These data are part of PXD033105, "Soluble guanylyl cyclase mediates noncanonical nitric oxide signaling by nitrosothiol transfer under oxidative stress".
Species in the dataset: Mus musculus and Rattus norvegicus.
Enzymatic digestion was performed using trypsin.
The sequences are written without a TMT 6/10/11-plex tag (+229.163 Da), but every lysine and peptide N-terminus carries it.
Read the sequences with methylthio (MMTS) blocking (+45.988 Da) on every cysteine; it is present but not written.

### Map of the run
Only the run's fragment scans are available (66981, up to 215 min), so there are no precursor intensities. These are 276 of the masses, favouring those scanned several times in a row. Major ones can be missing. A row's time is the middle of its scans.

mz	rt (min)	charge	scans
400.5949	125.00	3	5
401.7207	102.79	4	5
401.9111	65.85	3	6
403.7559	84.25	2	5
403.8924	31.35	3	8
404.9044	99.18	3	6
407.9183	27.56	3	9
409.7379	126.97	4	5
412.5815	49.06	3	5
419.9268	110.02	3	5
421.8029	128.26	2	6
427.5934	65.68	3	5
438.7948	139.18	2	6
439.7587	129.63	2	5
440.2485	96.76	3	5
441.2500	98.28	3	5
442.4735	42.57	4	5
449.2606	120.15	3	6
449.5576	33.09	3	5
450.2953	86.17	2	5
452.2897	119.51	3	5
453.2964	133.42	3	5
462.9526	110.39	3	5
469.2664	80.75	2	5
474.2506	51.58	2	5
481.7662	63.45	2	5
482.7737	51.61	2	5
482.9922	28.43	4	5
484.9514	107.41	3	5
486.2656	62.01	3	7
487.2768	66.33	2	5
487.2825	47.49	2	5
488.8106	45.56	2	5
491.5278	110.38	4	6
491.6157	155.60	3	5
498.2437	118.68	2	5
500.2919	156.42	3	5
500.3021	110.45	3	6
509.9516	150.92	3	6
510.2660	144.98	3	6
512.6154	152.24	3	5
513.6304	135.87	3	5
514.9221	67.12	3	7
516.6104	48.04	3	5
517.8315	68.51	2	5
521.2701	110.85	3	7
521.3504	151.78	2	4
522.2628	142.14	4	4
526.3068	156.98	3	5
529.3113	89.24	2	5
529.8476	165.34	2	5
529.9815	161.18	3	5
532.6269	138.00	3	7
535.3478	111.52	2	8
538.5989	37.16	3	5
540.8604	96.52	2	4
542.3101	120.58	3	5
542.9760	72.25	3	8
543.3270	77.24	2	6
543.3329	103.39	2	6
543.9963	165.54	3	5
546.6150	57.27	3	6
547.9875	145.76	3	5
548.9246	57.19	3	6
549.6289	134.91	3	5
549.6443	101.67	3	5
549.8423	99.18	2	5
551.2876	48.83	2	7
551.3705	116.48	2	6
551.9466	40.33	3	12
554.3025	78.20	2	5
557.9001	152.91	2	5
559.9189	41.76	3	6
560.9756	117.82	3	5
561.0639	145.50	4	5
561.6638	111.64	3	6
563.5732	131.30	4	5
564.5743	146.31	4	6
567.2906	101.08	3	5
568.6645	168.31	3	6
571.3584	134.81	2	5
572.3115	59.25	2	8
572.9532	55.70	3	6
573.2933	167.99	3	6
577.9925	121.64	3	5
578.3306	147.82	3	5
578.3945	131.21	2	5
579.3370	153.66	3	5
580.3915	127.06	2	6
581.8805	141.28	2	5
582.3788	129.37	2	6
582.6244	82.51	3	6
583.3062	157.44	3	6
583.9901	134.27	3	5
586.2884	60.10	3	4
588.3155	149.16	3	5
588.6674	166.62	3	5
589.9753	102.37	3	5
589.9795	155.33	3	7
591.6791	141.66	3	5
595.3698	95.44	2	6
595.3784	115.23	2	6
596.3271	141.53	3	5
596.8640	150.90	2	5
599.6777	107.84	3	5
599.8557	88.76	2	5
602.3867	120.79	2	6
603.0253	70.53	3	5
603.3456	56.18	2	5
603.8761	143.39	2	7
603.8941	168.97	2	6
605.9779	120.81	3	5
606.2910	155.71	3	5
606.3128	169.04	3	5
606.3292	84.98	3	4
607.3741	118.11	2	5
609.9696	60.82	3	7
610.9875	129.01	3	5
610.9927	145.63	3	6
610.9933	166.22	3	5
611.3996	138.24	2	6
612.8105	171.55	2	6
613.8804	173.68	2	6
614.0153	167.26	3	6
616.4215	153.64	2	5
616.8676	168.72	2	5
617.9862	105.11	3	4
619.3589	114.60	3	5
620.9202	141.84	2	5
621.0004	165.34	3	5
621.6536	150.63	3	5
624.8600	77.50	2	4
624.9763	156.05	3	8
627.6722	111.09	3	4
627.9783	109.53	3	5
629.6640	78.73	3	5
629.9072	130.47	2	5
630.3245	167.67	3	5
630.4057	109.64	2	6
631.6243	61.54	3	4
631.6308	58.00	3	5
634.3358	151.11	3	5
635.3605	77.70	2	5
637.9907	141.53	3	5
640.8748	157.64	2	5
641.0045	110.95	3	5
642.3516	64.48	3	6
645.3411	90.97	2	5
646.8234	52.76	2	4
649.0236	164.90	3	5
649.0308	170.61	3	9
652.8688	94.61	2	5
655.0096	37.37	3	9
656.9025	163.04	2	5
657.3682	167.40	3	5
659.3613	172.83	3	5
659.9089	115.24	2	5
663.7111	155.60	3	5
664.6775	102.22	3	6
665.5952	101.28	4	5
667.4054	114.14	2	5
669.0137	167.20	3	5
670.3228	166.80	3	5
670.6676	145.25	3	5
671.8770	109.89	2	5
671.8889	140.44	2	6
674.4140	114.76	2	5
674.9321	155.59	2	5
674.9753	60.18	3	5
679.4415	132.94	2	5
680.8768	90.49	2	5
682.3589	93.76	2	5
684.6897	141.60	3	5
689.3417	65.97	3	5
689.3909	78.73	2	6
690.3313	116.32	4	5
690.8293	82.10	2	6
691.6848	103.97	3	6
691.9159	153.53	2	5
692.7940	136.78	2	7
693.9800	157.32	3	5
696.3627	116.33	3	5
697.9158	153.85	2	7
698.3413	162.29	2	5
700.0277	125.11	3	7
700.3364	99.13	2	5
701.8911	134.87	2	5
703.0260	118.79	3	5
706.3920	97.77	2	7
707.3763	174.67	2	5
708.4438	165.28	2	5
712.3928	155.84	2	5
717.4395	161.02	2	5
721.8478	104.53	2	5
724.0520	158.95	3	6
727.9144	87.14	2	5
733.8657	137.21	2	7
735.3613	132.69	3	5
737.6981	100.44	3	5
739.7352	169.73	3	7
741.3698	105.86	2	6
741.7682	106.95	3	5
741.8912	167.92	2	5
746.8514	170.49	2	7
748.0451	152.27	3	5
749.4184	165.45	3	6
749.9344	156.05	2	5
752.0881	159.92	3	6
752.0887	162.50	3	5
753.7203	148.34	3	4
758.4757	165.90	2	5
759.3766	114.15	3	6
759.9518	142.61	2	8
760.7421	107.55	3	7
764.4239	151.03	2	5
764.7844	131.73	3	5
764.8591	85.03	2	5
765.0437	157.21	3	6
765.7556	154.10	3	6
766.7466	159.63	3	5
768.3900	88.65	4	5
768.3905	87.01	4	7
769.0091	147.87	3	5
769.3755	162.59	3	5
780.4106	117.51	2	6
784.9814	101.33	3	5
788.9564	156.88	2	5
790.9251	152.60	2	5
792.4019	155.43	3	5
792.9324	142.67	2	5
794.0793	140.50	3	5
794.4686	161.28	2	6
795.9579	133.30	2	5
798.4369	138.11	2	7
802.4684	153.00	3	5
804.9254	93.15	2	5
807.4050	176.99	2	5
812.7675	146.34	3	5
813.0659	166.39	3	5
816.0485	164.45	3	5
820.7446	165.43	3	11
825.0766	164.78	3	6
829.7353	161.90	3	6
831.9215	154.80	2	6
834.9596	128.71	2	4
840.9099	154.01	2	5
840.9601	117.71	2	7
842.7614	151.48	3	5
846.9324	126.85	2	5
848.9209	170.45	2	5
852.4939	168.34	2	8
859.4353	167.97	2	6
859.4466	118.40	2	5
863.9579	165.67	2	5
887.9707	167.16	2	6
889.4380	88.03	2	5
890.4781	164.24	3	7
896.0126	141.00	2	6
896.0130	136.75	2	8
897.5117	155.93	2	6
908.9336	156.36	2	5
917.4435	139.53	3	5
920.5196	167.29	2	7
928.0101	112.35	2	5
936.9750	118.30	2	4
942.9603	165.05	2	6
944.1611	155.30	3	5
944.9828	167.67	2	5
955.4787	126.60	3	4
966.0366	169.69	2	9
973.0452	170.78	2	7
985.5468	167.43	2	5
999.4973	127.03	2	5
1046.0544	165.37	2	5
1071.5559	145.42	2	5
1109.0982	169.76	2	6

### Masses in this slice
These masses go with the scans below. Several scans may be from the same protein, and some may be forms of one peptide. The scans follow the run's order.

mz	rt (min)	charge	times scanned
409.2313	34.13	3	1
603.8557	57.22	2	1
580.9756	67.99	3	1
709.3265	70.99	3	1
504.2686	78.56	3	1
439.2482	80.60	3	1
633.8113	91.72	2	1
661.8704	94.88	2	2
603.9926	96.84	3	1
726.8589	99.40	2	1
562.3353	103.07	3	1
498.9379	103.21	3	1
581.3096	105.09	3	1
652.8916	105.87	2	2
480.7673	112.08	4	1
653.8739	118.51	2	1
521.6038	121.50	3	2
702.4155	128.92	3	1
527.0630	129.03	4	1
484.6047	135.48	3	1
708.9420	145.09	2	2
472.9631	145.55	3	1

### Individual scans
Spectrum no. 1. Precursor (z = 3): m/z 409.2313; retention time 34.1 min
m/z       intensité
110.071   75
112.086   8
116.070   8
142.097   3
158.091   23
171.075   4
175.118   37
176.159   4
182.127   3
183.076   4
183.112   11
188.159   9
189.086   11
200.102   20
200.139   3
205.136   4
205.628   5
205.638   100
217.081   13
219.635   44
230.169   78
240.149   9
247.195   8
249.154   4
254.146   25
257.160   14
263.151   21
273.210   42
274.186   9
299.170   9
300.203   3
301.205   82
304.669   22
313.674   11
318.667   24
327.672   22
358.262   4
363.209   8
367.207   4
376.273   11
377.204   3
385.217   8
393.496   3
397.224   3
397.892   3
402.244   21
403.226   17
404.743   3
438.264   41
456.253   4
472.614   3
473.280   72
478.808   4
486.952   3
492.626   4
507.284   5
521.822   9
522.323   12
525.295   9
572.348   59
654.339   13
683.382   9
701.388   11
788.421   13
Ions assigned: {"175.118": "y1 +R", "274.186": "y2 +V", "402.244": "y3 +Q", "473.280": "y4 +A", "572.348": "y5 +V", "701.388": "y6 +E", "788.421": "y7 +S", "301.205": "b1 +A", "438.264": "b2 +H", "219.635": "b2++", "525.295": "b3 +S", "263.151": "b3++", "654.339": "b4 +E", "327.672": "b4++", "377.204": "b5++ +V", "158.091": "y1-NH3", "257.160": "y2-NH3", "385.217": "y3-NH3", "456.253": "y4-NH3", "683.382": "y6-H2O", "507.284": "b3-H2O", "254.146": "b3-H2O++", "318.667": "b4-H2O++", "273.210": "a1", "403.226": "prec-H2O+++", "189.086": "internal SE-CO", "200.102": "internal AQ", "217.081": "internal SE", "299.170": "internal VAQ", "110.071": "imm. H", "112.086": "imm. R-NH3", "230.169": "whole tag"}
Call: AHSEVAQVR (confidence 0.99)

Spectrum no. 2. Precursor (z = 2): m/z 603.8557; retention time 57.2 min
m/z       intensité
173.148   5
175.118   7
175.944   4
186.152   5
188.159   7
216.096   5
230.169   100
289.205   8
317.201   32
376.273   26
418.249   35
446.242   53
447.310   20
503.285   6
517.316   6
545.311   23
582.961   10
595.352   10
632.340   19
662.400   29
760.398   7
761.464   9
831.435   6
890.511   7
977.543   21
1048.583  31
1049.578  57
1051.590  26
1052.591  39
Ions assigned: {"376.273": "y1 +K", "447.310": "y2 +A", "662.400": "y4 +SQ", "761.464": "y5 +V", "890.511": "y6 +E", "317.201": "b1 +S", "446.242": "b2 +E", "545.311": "b3 +V", "632.340": "b4 +S", "760.398": "b5 +Q", "831.435": "b6 +A", "289.205": "a1", "418.249": "a2", "517.316": "a3", "216.096": "internal SQ", "230.169": "whole tag"}
Call: SEVSQAK (confidence 0.99)

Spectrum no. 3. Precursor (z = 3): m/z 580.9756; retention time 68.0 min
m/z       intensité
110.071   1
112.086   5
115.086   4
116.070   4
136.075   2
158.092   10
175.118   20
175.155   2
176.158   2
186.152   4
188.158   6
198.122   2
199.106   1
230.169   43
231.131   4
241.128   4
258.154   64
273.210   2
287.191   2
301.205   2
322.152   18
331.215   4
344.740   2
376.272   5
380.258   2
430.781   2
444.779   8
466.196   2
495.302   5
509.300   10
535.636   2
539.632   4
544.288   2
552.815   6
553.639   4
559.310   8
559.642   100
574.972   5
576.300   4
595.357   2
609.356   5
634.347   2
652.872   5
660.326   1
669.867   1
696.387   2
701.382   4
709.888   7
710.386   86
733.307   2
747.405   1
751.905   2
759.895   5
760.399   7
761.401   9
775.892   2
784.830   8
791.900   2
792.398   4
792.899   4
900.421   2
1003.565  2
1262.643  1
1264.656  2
Ions assigned: {"175.118": "y1 +R", "322.152": "y2 +M[Oxidation]", "331.215": "b1 +T", "344.740": "b2++ +K", "380.258": "b3++ +A", "444.779": "b4++ +E", "509.300": "b5++ +E", "552.815": "b6++ +S", "609.356": "b7++ +L", "652.872": "b8++ +S", "710.386": "b9++ +D", "158.092": "y1-NH3", "258.154": "y2-CH4SO", "660.326": "y6-CH4SO", "701.382": "b9-H2O++", "559.642": "prec-CH4SO+++", "574.972": "prec-H2O+++", "112.086": "imm. R-NH3", "230.169": "whole tag"}
Call: TKAEESLSDM[Oxidation]R (confidence 0.99)

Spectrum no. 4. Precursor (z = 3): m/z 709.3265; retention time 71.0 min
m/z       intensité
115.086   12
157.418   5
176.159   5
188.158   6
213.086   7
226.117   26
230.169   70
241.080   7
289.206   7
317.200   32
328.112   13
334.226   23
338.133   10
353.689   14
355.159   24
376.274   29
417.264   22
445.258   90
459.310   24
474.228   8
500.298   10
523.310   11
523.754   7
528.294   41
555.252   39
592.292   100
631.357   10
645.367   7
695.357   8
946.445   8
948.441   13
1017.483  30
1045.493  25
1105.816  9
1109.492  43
Ions assigned: {"376.274": "y1 +K", "523.310": "y2 +M[Oxidation]", "695.357": "y4 +GD", "1109.492": "y8", "555.252": "y8++", "317.200": "b1 +S", "445.258": "b2 +Q", "592.292": "b3 +M[Oxidation]", "946.445": "b6 +PQE", "1017.483": "b7 +A", "459.310": "y2-CH4SO", "631.357": "y4-CH4SO", "948.441": "y7-CH4SO", "1045.493": "y8-CH4SO", "528.294": "b3-CH4SO", "289.206": "a1", "417.264": "a2", "213.086": "internal PD", "226.117": "internal PQ", "328.112": "internal PDD", "355.159": "internal PQE", "230.169": "whole tag"}
Call: SQM[Oxidation]PQEAPDDSGDM[Oxidation]K (confidence 0.99)

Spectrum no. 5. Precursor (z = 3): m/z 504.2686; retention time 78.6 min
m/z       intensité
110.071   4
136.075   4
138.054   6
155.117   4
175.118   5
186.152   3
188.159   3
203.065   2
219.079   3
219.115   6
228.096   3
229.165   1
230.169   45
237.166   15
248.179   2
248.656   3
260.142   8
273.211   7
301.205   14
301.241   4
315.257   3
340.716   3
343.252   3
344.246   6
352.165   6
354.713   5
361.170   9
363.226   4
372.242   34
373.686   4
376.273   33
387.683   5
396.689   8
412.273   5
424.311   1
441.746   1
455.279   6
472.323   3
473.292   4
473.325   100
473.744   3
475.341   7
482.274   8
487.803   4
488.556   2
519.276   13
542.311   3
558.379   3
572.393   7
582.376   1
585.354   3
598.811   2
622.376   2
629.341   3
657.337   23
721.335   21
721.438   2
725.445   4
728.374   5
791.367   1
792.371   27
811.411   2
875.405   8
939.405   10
Ions assigned: {"376.273": "y1 +K", "473.325": "y2 +P", "237.166": "y2++", "572.393": "y3 +V", "301.205": "b1 +A", "372.242": "b2 +A", "519.276": "b3 +M[Oxidation]", "721.335": "b5 +SD", "792.371": "b6 +A", "939.405": "b7 +M[Oxidation]", "455.279": "b3-CH4SO", "542.311": "b4-CH4SO", "657.337": "b5-CH4SO", "728.374": "b6-CH4SO", "875.405": "b7-CH4SO", "273.211": "a1", "344.246": "a2", "203.065": "internal SD", "219.079": "internal AM[Oxidation]", "230.169": "whole tag"}
Call: AAM[Oxidation]SDAM[Oxidation]VPK (confidence 0.99)

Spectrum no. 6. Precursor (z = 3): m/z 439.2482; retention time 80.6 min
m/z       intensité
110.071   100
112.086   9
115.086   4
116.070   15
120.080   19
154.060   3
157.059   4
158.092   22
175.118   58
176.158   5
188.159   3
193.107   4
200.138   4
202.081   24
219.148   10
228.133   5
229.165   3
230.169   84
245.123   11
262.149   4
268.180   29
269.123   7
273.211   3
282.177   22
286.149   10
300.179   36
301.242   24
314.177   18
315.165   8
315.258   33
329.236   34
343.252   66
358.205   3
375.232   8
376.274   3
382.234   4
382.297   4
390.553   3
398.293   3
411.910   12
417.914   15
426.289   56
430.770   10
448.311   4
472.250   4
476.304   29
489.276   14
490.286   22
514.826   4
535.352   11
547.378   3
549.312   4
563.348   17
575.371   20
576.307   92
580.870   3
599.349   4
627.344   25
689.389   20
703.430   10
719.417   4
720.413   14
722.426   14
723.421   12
Ions assigned: {"175.118": "y1 +R", "262.149": "y2 +S", "375.232": "y3 +L", "489.276": "y4 +N", "576.307": "y5 +S", "689.389": "y6 +L", "343.252": "b1 +L", "490.286": "b2 +M[Oxidation]", "627.344": "b3 +H", "314.177": "b3++", "158.092": "y1-NH3", "245.123": "y2-NH3", "358.205": "y3-NH3", "472.250": "y4-NH3", "426.289": "b2-CH4SO", "563.348": "b3-CH4SO", "315.258": "a1", "599.349": "a3", "417.914": "prec-CH4SO+++", "200.138": "internal NL-CO", "202.081": "internal SN", "228.133": "internal NL", "315.165": "internal LSN", "110.071": "imm. H", "112.086": "imm. R-NH3", "230.169": "whole tag"}
Call: LM[Oxidation]HLSNLSR (confidence 0.99)

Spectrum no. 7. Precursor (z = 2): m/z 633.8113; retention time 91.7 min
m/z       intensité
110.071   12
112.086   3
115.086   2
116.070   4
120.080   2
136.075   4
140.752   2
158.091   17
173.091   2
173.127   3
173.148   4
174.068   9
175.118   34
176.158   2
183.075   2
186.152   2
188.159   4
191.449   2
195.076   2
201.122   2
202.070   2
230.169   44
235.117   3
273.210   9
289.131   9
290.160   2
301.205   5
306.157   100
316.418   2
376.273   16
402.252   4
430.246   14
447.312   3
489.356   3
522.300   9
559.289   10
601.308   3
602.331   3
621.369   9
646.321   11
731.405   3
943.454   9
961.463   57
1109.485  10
Ions assigned: {"175.118": "y1 +R", "306.157": "y2 +M", "301.205": "b1 +A", "430.246": "b2 +E", "559.289": "b3 +E", "646.321": "b4 +S", "961.463": "b7 +LSD", "158.091": "y1-NH3", "289.131": "y2-NH3", "943.454": "b7-H2O", "273.210": "a1", "402.252": "a2", "173.127": "internal SL-CO", "201.122": "internal SL", "112.086": "imm. R-NH3", "230.169": "whole tag"}
Call: AEESLSDMR (confidence 0.99)

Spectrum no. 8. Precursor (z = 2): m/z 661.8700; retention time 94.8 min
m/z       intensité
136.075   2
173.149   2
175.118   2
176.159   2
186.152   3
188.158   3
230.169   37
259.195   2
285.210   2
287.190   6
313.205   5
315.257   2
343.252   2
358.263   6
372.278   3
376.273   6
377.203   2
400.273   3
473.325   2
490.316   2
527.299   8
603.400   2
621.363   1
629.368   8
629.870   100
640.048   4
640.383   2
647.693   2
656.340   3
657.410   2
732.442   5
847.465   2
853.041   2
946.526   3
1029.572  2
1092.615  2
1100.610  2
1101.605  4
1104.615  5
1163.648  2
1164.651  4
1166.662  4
Ions assigned: {"376.273": "y1 +K", "490.316": "y2 +N", "603.400": "y3 +L", "732.442": "y4 +E", "847.465": "y5 +D", "377.203": "b1 +M[Oxidation]", "358.263": "y1-H2O", "527.299": "b3-CH4SO", "656.340": "b4-CH4SO", "629.870": "prec-CH4SO++", "230.169": "whole tag"}
Call: M[Oxidation]VDELNK (confidence 0.90)

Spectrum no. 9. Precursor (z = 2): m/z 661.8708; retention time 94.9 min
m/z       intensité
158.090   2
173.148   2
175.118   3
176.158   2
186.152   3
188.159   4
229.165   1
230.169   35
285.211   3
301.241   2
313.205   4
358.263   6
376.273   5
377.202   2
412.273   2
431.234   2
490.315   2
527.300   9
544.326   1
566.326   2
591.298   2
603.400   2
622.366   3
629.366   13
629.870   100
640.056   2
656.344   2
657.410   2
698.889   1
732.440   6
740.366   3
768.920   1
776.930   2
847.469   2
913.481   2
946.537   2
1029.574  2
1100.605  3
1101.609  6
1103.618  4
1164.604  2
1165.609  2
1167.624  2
Same precursor as scan 8 and at about the same time. Shared peaks include that scan's b1, y1, y2, y3, y4 and y5.
Ions assigned: {"376.273": "y1 +K", "490.315": "y2 +N", "603.400": "y3 +L", "732.440": "y4 +E", "847.469": "y5 +D", "946.537": "y6 +V", "377.202": "b1 +M[Oxidation]", "591.298": "b3 +VD", "358.263": "y1-H2O", "412.273": "b2-CH4SO", "527.300": "b3-CH4SO", "656.344": "b4-CH4SO", "629.870": "prec-CH4SO++", "230.169": "whole tag"}
Call: M[Oxidation]VDELNK (confidence 0.90)

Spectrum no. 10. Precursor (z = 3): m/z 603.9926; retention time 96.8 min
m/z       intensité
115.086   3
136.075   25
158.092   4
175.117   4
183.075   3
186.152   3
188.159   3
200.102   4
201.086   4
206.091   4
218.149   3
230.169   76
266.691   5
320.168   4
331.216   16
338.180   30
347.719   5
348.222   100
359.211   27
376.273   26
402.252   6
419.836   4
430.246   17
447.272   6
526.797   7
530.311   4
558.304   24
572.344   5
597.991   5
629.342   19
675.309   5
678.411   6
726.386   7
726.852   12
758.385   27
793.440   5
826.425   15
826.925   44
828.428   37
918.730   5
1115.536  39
Ions assigned: {"376.273": "y1 +K", "266.691": "y2++ +R", "348.222": "y3++ +Y", "526.797": "y6++ +LED", "726.386": "y10++", "359.211": "b1 +E", "430.246": "b2 +A", "558.304": "b3 +Q", "629.342": "b4 +A", "758.385": "b5 +E", "1115.536": "b8 +LED", "678.411": "y3-NH3", "793.440": "y4-NH3", "331.216": "a1", "402.252": "a2", "530.311": "a3", "597.991": "prec-H2O+++", "183.075": "internal AE-H2O", "200.102": "internal AQ", "201.086": "internal AE", "320.168": "internal YR", "136.075": "imm. Y", "230.169": "whole tag"}
Call: EAQAELEDYRK (confidence 0.99)

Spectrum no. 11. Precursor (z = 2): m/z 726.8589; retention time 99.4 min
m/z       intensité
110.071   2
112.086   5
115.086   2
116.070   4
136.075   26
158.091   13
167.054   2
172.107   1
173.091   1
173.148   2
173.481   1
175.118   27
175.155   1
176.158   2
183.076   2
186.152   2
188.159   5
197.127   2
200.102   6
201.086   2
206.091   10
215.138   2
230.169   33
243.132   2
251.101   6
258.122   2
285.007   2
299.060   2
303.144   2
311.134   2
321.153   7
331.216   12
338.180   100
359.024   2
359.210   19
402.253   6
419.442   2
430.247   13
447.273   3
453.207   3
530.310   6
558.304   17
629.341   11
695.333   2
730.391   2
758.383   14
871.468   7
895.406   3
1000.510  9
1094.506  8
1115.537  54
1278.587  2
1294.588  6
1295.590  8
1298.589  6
Against scan 10, this peptide measures about 357.25 Da lighter. Shared peaks include that scan's b1, b2, b3, b4, b5 and b8.
Ions assigned: {"175.118": "y1 +R", "338.180": "y2 +Y", "453.207": "y3 +D", "695.333": "y5 +LE", "895.406": "y7 +AE", "1094.506": "y9 +AQ", "359.210": "b1 +E", "430.247": "b2 +A", "558.304": "b3 +Q", "629.341": "b4 +A", "758.383": "b5 +E", "871.468": "b6 +L", "1000.510": "b7 +E", "1115.537": "b8 +D", "1278.587": "b9 +Y", "158.091": "y1-NH3", "321.153": "y2-NH3", "331.216": "a1", "402.253": "a2", "530.310": "a3", "730.391": "a5", "172.107": "internal AQ-CO", "173.091": "internal AE-CO", "183.076": "internal AE-H2O", "200.102": "internal AQ", "201.086": "internal AE", "215.138": "internal EL-CO", "243.132": "internal EL", "112.086": "imm. R-NH3", "136.075": "imm. Y", "230.169": "whole tag"}
Call: EAQAELEDYR (confidence 0.99)

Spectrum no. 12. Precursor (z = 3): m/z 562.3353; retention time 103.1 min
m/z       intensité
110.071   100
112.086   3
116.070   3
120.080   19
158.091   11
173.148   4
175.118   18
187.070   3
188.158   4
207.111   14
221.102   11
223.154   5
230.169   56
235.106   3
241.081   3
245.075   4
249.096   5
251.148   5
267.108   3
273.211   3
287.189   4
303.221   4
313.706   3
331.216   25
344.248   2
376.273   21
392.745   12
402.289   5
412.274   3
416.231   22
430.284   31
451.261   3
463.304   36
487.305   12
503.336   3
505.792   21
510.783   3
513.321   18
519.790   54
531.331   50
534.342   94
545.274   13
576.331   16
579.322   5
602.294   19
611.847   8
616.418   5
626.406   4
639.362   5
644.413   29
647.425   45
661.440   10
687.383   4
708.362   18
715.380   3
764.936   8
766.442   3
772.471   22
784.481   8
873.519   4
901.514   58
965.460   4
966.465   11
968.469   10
Ions assigned: {"376.273": "y1 +K", "463.304": "y2 +S", "534.342": "y3 +A", "647.425": "y4 +L", "784.481": "y5 +H", "392.745": "y5++", "331.216": "b1 +T", "430.284": "b2 +V", "531.331": "b3 +T", "644.413": "b4 +L", "772.471": "b5 +Q", "901.514": "b6 +E", "519.790": "b7++ +H", "576.331": "b8++ +L", "611.847": "b9++ +A", "223.154": "y2-H2O++", "412.274": "b2-H2O", "513.321": "b3-H2O", "626.406": "b4-H2O", "510.783": "b7-H2O++", "303.221": "a1", "402.289": "a2", "503.336": "a3", "616.418": "a4", "873.519": "a6", "249.096": "internal EH-H2O", "251.148": "internal HL", "267.108": "internal EH", "110.071": "imm. H", "230.169": "whole tag"}
Call: TVTLQEHLASK (confidence 0.99)
Apparently also in the isolation window: ADEGISFR (2+), giving y1 175.118, b2 416.231, b3 545.274, y5 579.322, b4 602.294, y6 708.362, b5 715.380

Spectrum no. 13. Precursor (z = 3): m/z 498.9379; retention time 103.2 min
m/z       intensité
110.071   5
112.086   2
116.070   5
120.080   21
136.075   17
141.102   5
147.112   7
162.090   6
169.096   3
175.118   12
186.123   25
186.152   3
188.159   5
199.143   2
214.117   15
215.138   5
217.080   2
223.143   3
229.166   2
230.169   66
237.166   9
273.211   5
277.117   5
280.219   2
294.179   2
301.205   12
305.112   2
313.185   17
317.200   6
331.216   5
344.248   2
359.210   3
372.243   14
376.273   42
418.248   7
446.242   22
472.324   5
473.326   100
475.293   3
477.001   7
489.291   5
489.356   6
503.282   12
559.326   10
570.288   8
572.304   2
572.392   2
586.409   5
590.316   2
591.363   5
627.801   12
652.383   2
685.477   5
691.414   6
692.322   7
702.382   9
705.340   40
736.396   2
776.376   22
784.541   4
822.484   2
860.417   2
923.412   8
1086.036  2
Compared with scan 5, the neutral mass is about 15.99 Da lighter. Recurring here: scan 5's b1, b2, y1, y2, y2++ and y3. Moved by the same mass: that scan's b3 to 503.282, b5 to 705.340, b6 to 776.376, b7 to 923.412.
Ions assigned: {"376.273": "y1 +K", "473.326": "y2 +P", "237.166": "y2++", "572.392": "y3 +V", "301.205": "b1 +A", "372.243": "b2 +A", "503.282": "b3 +M", "590.316": "b4 +S", "705.340": "b5 +D", "776.376": "b6 +A", "923.412": "b7 +M[Oxidation]", "572.304": "b4-H2O", "273.211": "a1", "344.248": "a2", "230.169": "whole tag"}
Call: AAMSDAM[Oxidation]VPK (confidence 0.99)

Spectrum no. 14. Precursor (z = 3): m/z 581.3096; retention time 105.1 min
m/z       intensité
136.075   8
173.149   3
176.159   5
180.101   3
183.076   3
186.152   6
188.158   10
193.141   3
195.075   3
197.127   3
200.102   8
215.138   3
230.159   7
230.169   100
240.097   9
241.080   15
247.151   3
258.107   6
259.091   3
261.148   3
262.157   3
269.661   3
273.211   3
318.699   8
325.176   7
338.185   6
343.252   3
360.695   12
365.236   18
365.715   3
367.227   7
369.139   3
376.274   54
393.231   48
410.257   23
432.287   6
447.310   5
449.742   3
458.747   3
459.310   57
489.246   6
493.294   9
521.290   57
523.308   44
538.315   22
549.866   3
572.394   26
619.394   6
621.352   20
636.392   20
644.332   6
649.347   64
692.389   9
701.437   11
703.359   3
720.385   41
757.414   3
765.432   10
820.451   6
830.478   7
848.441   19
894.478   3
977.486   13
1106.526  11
Ions assigned: {"376.274": "y1 +K", "523.308": "y2 +M[Oxidation]", "262.157": "y2++", "636.392": "y3 +I", "318.699": "y3++", "765.432": "y4 +E", "894.478": "y5 +E", "393.231": "b1 +Y", "521.290": "b2 +Q", "649.347": "b3 +Q", "720.385": "b4 +A", "848.441": "b5 +Q", "977.486": "b6 +E", "1106.526": "b7 +E", "459.310": "y2-CH4SO", "230.159": "y2-CH4SO++", "572.394": "y3-CH4SO", "701.437": "y4-CH4SO", "830.478": "y5-CH4SO", "703.359": "b4-NH3", "365.236": "a1", "493.294": "a2", "621.352": "a3", "692.389": "a4", "820.451": "a5", "200.102": "internal QA", "240.097": "internal QE-H2O", "241.080": "internal EE-H2O", "258.107": "internal QE", "259.091": "internal EE", "136.075": "imm. Y", "230.169": "whole tag"}
Call: YQQAQEEIM[Oxidation]K (confidence 0.99)

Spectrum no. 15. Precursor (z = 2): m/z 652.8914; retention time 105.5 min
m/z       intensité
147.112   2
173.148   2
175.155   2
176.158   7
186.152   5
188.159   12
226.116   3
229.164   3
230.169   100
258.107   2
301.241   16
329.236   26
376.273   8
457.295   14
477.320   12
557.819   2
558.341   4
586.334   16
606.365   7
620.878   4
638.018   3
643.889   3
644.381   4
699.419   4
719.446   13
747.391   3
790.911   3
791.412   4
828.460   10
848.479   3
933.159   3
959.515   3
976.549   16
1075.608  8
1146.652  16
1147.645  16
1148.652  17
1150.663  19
Ions assigned: {"376.273": "y1 +K", "477.320": "y2 +T", "606.365": "y3 +E", "719.446": "y4 +L", "848.479": "y5 +E", "976.549": "y6 +Q", "329.236": "b1 +V", "457.295": "b2 +Q", "586.334": "b3 +E", "699.419": "b4 +L", "828.460": "b5 +E", "959.515": "y6-NH3", "301.241": "a1", "558.341": "a3", "643.889": "prec-H2O++", "644.381": "prec-NH3++", "258.107": "internal QE", "230.169": "whole tag"}
Call: VQELETK (confidence 0.99)

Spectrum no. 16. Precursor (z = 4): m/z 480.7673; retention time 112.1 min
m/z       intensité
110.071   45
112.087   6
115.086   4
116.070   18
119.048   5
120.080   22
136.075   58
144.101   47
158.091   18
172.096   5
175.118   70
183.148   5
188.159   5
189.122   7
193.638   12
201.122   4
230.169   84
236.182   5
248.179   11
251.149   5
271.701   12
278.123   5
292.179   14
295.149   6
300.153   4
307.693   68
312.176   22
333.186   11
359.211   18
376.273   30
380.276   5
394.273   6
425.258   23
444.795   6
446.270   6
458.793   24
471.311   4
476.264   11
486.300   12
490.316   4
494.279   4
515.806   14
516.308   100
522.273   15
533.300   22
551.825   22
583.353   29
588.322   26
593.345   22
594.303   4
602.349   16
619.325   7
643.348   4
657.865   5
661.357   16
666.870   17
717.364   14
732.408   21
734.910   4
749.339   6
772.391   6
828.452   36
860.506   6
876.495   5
Ions assigned: {"175.118": "y1 +R", "312.176": "y2 +H", "425.258": "y3 +I", "588.322": "y4 +Y", "717.364": "y5 +E", "394.273": "b3++ +KSL", "458.793": "b4++ +E", "516.308": "b5++ +D", "551.825": "b6++ +A", "602.349": "b7++ +T", "666.870": "b8++ +E", "158.091": "y1-NH3", "295.149": "y2-NH3", "593.345": "b7-H2O++", "657.865": "b8-H2O++", "476.264": "prec-H2O++++", "201.122": "internal SL", "251.149": "internal IH", "110.071": "imm. H", "112.087": "imm. R-NH3", "136.075": "imm. Y", "230.169": "whole tag"}
Call: KSLEDATEYIHR (confidence 0.99)

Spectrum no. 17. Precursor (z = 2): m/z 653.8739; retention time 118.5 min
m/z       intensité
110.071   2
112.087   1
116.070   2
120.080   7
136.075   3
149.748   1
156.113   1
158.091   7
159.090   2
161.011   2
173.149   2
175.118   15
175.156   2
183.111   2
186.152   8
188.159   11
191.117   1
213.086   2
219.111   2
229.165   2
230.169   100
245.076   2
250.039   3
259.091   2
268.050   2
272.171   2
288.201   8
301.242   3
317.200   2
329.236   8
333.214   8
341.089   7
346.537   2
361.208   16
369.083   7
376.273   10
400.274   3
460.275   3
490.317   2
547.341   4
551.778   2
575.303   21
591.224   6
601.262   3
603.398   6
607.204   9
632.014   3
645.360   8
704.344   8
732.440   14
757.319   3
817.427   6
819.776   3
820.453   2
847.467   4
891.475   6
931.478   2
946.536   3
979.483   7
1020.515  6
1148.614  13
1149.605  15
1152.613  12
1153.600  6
Compared with scan 8, the neutral mass is about 15.99 Da lighter. Shared peaks include that scan's y1, y2, y3, y4 and y5. Moved by the same mass: that scan's b1 to 361.208.
Ions assigned: {"376.273": "y1 +K", "490.317": "y2 +N", "603.398": "y3 +L", "732.440": "y4 +E", "847.467": "y5 +D", "946.536": "y6 +V", "361.208": "b1 +M", "460.275": "b2 +V", "575.303": "b3 +D", "704.344": "b4 +E", "817.427": "b5 +L", "931.478": "b6 +N", "333.214": "a1", "645.360": "prec-NH3++", "230.169": "whole tag"}
Call: MVDELNK (confidence 0.99)

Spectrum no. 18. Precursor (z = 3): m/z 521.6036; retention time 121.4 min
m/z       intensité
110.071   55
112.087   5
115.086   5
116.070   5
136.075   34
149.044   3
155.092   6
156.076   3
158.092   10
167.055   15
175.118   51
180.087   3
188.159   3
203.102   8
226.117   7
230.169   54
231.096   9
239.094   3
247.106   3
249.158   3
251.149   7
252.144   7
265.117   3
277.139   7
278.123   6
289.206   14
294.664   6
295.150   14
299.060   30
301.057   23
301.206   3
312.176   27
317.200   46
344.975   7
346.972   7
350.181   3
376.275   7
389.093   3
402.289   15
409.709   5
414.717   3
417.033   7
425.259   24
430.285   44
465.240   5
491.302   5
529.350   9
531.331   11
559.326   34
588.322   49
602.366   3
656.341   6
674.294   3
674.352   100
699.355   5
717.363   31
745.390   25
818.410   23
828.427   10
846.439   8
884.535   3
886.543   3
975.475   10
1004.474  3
Compared with scan 16, the neutral mass is about 357.25 Da lighter. Recurring here: scan 16's y1, y2, y3, y4 and y5.
Ions assigned: {"175.118": "y1 +R", "312.176": "y2 +H", "425.259": "y3 +I", "588.322": "y4 +Y", "294.664": "y4++", "717.363": "y5 +E", "818.410": "y6 +T", "409.709": "y6++", "1004.474": "y8 +DA", "317.200": "b1 +S", "430.285": "b2 +L", "559.326": "b3 +E", "674.352": "b4 +D", "745.390": "b5 +A", "846.439": "b6 +T", "975.475": "b7 +E", "158.092": "y1-NH3", "295.150": "y2-NH3", "699.355": "y5-H2O", "350.181": "y5-H2O++", "656.341": "b4-H2O", "828.427": "b6-H2O", "289.206": "a1", "402.289": "a2", "531.331": "a3", "203.102": "internal TE-CO", "231.096": "internal TE", "251.149": "internal IH", "110.071": "imm. H", "112.087": "imm. R-NH3", "136.075": "imm. Y", "230.169": "whole tag"}
Call: SLEDATEYIHR (confidence 0.99)

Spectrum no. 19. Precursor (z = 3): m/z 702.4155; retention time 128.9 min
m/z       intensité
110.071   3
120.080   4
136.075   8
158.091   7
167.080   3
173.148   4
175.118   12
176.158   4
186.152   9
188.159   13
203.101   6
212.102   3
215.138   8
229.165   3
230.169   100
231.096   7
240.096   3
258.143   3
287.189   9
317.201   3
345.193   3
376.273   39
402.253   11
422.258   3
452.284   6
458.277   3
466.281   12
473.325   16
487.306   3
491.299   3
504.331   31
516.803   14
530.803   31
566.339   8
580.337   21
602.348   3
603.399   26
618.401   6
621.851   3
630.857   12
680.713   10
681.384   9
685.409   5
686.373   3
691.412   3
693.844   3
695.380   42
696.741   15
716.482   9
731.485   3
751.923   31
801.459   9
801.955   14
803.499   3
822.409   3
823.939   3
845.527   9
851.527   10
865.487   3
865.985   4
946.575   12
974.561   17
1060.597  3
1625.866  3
Ions assigned: {"376.273": "y1 +K", "504.331": "y2 +Q", "603.399": "y3 +V", "716.482": "y4 +L", "845.527": "y5 +E", "946.575": "y6 +T", "317.201": "b1 +S", "803.499": "b3 +KE", "402.253": "b3++", "466.281": "b4++ +Q", "1060.597": "b5 +E", "530.803": "b5++", "580.337": "b6++ +V", "630.857": "b7++ +T", "695.380": "b8++ +E", "751.923": "b9++ +L", "801.459": "b10++ +V", "865.487": "b11++ +Q", "487.306": "y2-NH3", "621.851": "b7-H2O++", "686.373": "b8-H2O++", "696.741": "prec-NH3+++", "203.101": "internal TE-CO", "231.096": "internal TE", "230.169": "whole tag", "801.955": "b10++ iso1", "865.985": "b11++ iso1"}
Call: SKEQEVTELVQK (confidence 0.99)

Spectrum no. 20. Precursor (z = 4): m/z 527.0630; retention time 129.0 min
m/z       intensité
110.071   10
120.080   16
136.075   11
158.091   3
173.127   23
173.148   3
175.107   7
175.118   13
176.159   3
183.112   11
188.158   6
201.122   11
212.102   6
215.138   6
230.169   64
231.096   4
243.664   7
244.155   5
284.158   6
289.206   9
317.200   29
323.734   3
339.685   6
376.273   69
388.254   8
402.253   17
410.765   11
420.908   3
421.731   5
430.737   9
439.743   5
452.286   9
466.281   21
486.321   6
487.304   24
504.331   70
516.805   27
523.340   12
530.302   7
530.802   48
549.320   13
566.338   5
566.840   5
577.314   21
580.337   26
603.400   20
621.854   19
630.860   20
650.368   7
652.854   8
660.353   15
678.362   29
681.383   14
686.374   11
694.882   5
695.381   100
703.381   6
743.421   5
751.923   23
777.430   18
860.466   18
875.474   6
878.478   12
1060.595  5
Same neutral mass as scan 19, in a different charge state and at about the same time. The peaks in common include that scan's b5++, b6++, b7++, b8++, b9++, y1, y2 and y3.
Ions assigned: {"376.273": "y1 +K", "504.331": "y2 +Q", "603.400": "y3 +V", "317.200": "b1 +S", "402.253": "b3++ +KE", "466.281": "b4++ +Q", "1060.595": "b5 +E", "530.802": "b5++", "580.337": "b6++ +V", "630.860": "b7++ +T", "695.381": "b8++ +E", "751.923": "b9++ +L", "486.321": "y2-H2O", "487.304": "y2-NH3", "244.155": "y2-NH3++", "621.854": "b7-H2O++", "686.374": "b8-H2O++", "289.206": "a1", "173.127": "internal VT-CO", "183.112": "internal VT-H2O", "201.122": "internal VT", "231.096": "internal TE", "230.169": "whole tag"}
Call: SKEQEVTELVQK (confidence 0.99)

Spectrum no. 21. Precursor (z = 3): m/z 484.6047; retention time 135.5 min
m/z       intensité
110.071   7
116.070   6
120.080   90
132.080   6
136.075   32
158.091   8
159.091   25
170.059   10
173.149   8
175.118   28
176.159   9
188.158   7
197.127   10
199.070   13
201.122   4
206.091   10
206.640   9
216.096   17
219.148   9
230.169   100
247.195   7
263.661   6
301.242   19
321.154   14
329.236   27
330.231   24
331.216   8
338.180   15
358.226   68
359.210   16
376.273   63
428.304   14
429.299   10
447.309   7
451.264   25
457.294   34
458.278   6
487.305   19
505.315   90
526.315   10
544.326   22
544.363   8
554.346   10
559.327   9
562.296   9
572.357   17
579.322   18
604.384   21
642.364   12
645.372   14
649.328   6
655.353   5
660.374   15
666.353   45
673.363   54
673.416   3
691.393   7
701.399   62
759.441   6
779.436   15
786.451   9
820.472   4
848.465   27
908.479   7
Ions assigned: {"175.118": "y1 +R", "338.180": "y2 +Y", "451.264": "y3 +L", "579.322": "y4 +Q", "666.353": "y5 +S", "779.436": "y6 +L", "908.479": "y7 +E", "358.226": "b1 +Q", "457.294": "b2 +V", "544.326": "b3 +S", "673.363": "b4 +E", "786.451": "b5 +L", "158.091": "y1-NH3", "321.154": "y2-NH3", "562.296": "y4-NH3", "649.328": "y5-NH3", "526.315": "b3-H2O", "655.353": "b4-H2O", "330.231": "a1", "429.299": "a2", "645.372": "a4", "136.075": "imm. Y", "230.169": "whole tag"}
Call: QVSELSQLYR (confidence 0.99)

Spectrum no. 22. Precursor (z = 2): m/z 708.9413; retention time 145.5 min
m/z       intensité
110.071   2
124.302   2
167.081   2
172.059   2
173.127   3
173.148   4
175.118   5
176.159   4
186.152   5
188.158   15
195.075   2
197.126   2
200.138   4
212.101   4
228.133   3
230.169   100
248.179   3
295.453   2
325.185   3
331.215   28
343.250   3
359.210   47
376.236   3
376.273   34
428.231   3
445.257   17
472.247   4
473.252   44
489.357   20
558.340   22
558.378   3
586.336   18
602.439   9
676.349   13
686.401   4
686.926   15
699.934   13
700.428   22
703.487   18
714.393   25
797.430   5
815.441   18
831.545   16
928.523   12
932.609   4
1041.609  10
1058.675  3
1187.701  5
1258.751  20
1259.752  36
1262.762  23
Ions assigned: {"376.273": "y1 +K", "489.357": "y2 +L", "602.439": "y3 +L", "703.487": "y4 +T", "831.545": "y5 +Q", "1058.675": "y7 +NI", "359.210": "b1 +E", "473.252": "b2 +N", "586.336": "b3 +I", "714.393": "b4 +Q", "815.441": "b5 +T", "928.523": "b6 +L", "1041.609": "b7 +L", "797.430": "b5-H2O", "331.215": "a1", "445.257": "a2", "558.340": "a3", "686.401": "a4", "699.934": "prec-H2O++", "700.428": "prec-NH3++", "200.138": "internal NI-CO", "228.133": "internal NI", "230.169": "whole tag"}
Call: ENIQTLLK (confidence 0.99)

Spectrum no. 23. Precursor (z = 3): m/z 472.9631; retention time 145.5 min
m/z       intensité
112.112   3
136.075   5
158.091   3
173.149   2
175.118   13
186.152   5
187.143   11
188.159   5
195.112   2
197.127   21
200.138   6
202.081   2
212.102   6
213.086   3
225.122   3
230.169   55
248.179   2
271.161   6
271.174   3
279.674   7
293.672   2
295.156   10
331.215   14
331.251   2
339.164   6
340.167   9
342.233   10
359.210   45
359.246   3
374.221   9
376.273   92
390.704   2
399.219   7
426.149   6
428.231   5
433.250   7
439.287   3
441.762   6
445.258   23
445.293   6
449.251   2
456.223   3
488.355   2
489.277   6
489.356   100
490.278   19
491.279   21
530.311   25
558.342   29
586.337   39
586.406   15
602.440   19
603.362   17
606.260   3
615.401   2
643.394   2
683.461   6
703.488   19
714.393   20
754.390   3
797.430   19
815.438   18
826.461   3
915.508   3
The same neutral mass as scan 22, at another charge and at about the same time. Shared peaks include scan 22's b1, b3, b4, b5, y1, y2, y3 and y4.
Ions assigned: {"376.273": "y1 +K", "489.356": "y2 +L", "602.440": "y3 +L", "703.488": "y4 +T", "359.210": "b1 +E", "586.337": "b3 +NI", "714.393": "b4 +Q", "815.438": "b5 +T", "359.246": "y1-NH3", "456.223": "b2-NH3", "797.430": "b5-H2O", "331.215": "a1", "445.258": "a2", "558.342": "a3", "230.169": "whole tag"}
Call: ENIQTLLK (confidence 0.99)
Apparently also in the isolation window: GSVGIGGSAVPPPPIK (4+), giving b2 374.221, b4 530.311, y3 586.406, b5 643.394, y4 683.461, b9 915.508

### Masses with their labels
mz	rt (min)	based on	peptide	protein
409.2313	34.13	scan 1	AHSEVAQVR	Rai14
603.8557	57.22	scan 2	SEVSQAK	Rai14
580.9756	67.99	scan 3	TKAEESLSDM[Oxidation]R	Rai14
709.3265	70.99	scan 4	SQM[Oxidation]PQEAPDDSGDM[Oxidation]K	Rai14
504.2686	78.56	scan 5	AAM[Oxidation]SDAM[Oxidation]VPK	Rai14
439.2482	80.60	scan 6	LM[Oxidation]HLSNLSR	Rai14
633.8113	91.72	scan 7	AEESLSDMR	Rai14
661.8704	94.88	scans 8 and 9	M[Oxidation]VDELNK	Rai14
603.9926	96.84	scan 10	EAQAELEDYRK	Rai14
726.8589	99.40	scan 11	EAQAELEDYR	Rai14
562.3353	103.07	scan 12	TVTLQEHLASK	Rai14
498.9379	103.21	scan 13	AAMSDAM[Oxidation]VPK	Rai14
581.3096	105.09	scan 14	YQQAQEEIM[Oxidation]K	Rai14
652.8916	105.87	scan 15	VQELETK	Rai14 (or a close relative)
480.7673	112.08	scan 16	KSLEDATEYIHR	Rai14
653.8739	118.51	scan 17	MVDELNK	Rai14
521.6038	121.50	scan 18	SLEDATEYIHR	Rai14
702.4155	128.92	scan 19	SKEQEVTELVQK	Rai14
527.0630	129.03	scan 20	SKEQEVTELVQK	Rai14
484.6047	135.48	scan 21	QVSELSQLYR	Rai14
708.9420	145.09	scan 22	ENIQTLLK	Rai14
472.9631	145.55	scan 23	ENIQTLLK	Rai14

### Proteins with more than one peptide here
- Scans 1, 2, 3, 4, 5, 6, 7, 8, 9, 10, 11, 12, 13, 14, 15, 16, 17, 18, 19, 20, 21, 22 and 23: 18 peptides of Ankycorbin (Rai14, Q5U312, Rattus norvegicus). These scans cover residues 552-558, 600-609, 616-630, 636-663, 665-676, 682-701, 749-759, 775-784, 815-830 and 834-853 of its 978 residues. 1 of the peptides could also come from a close relative.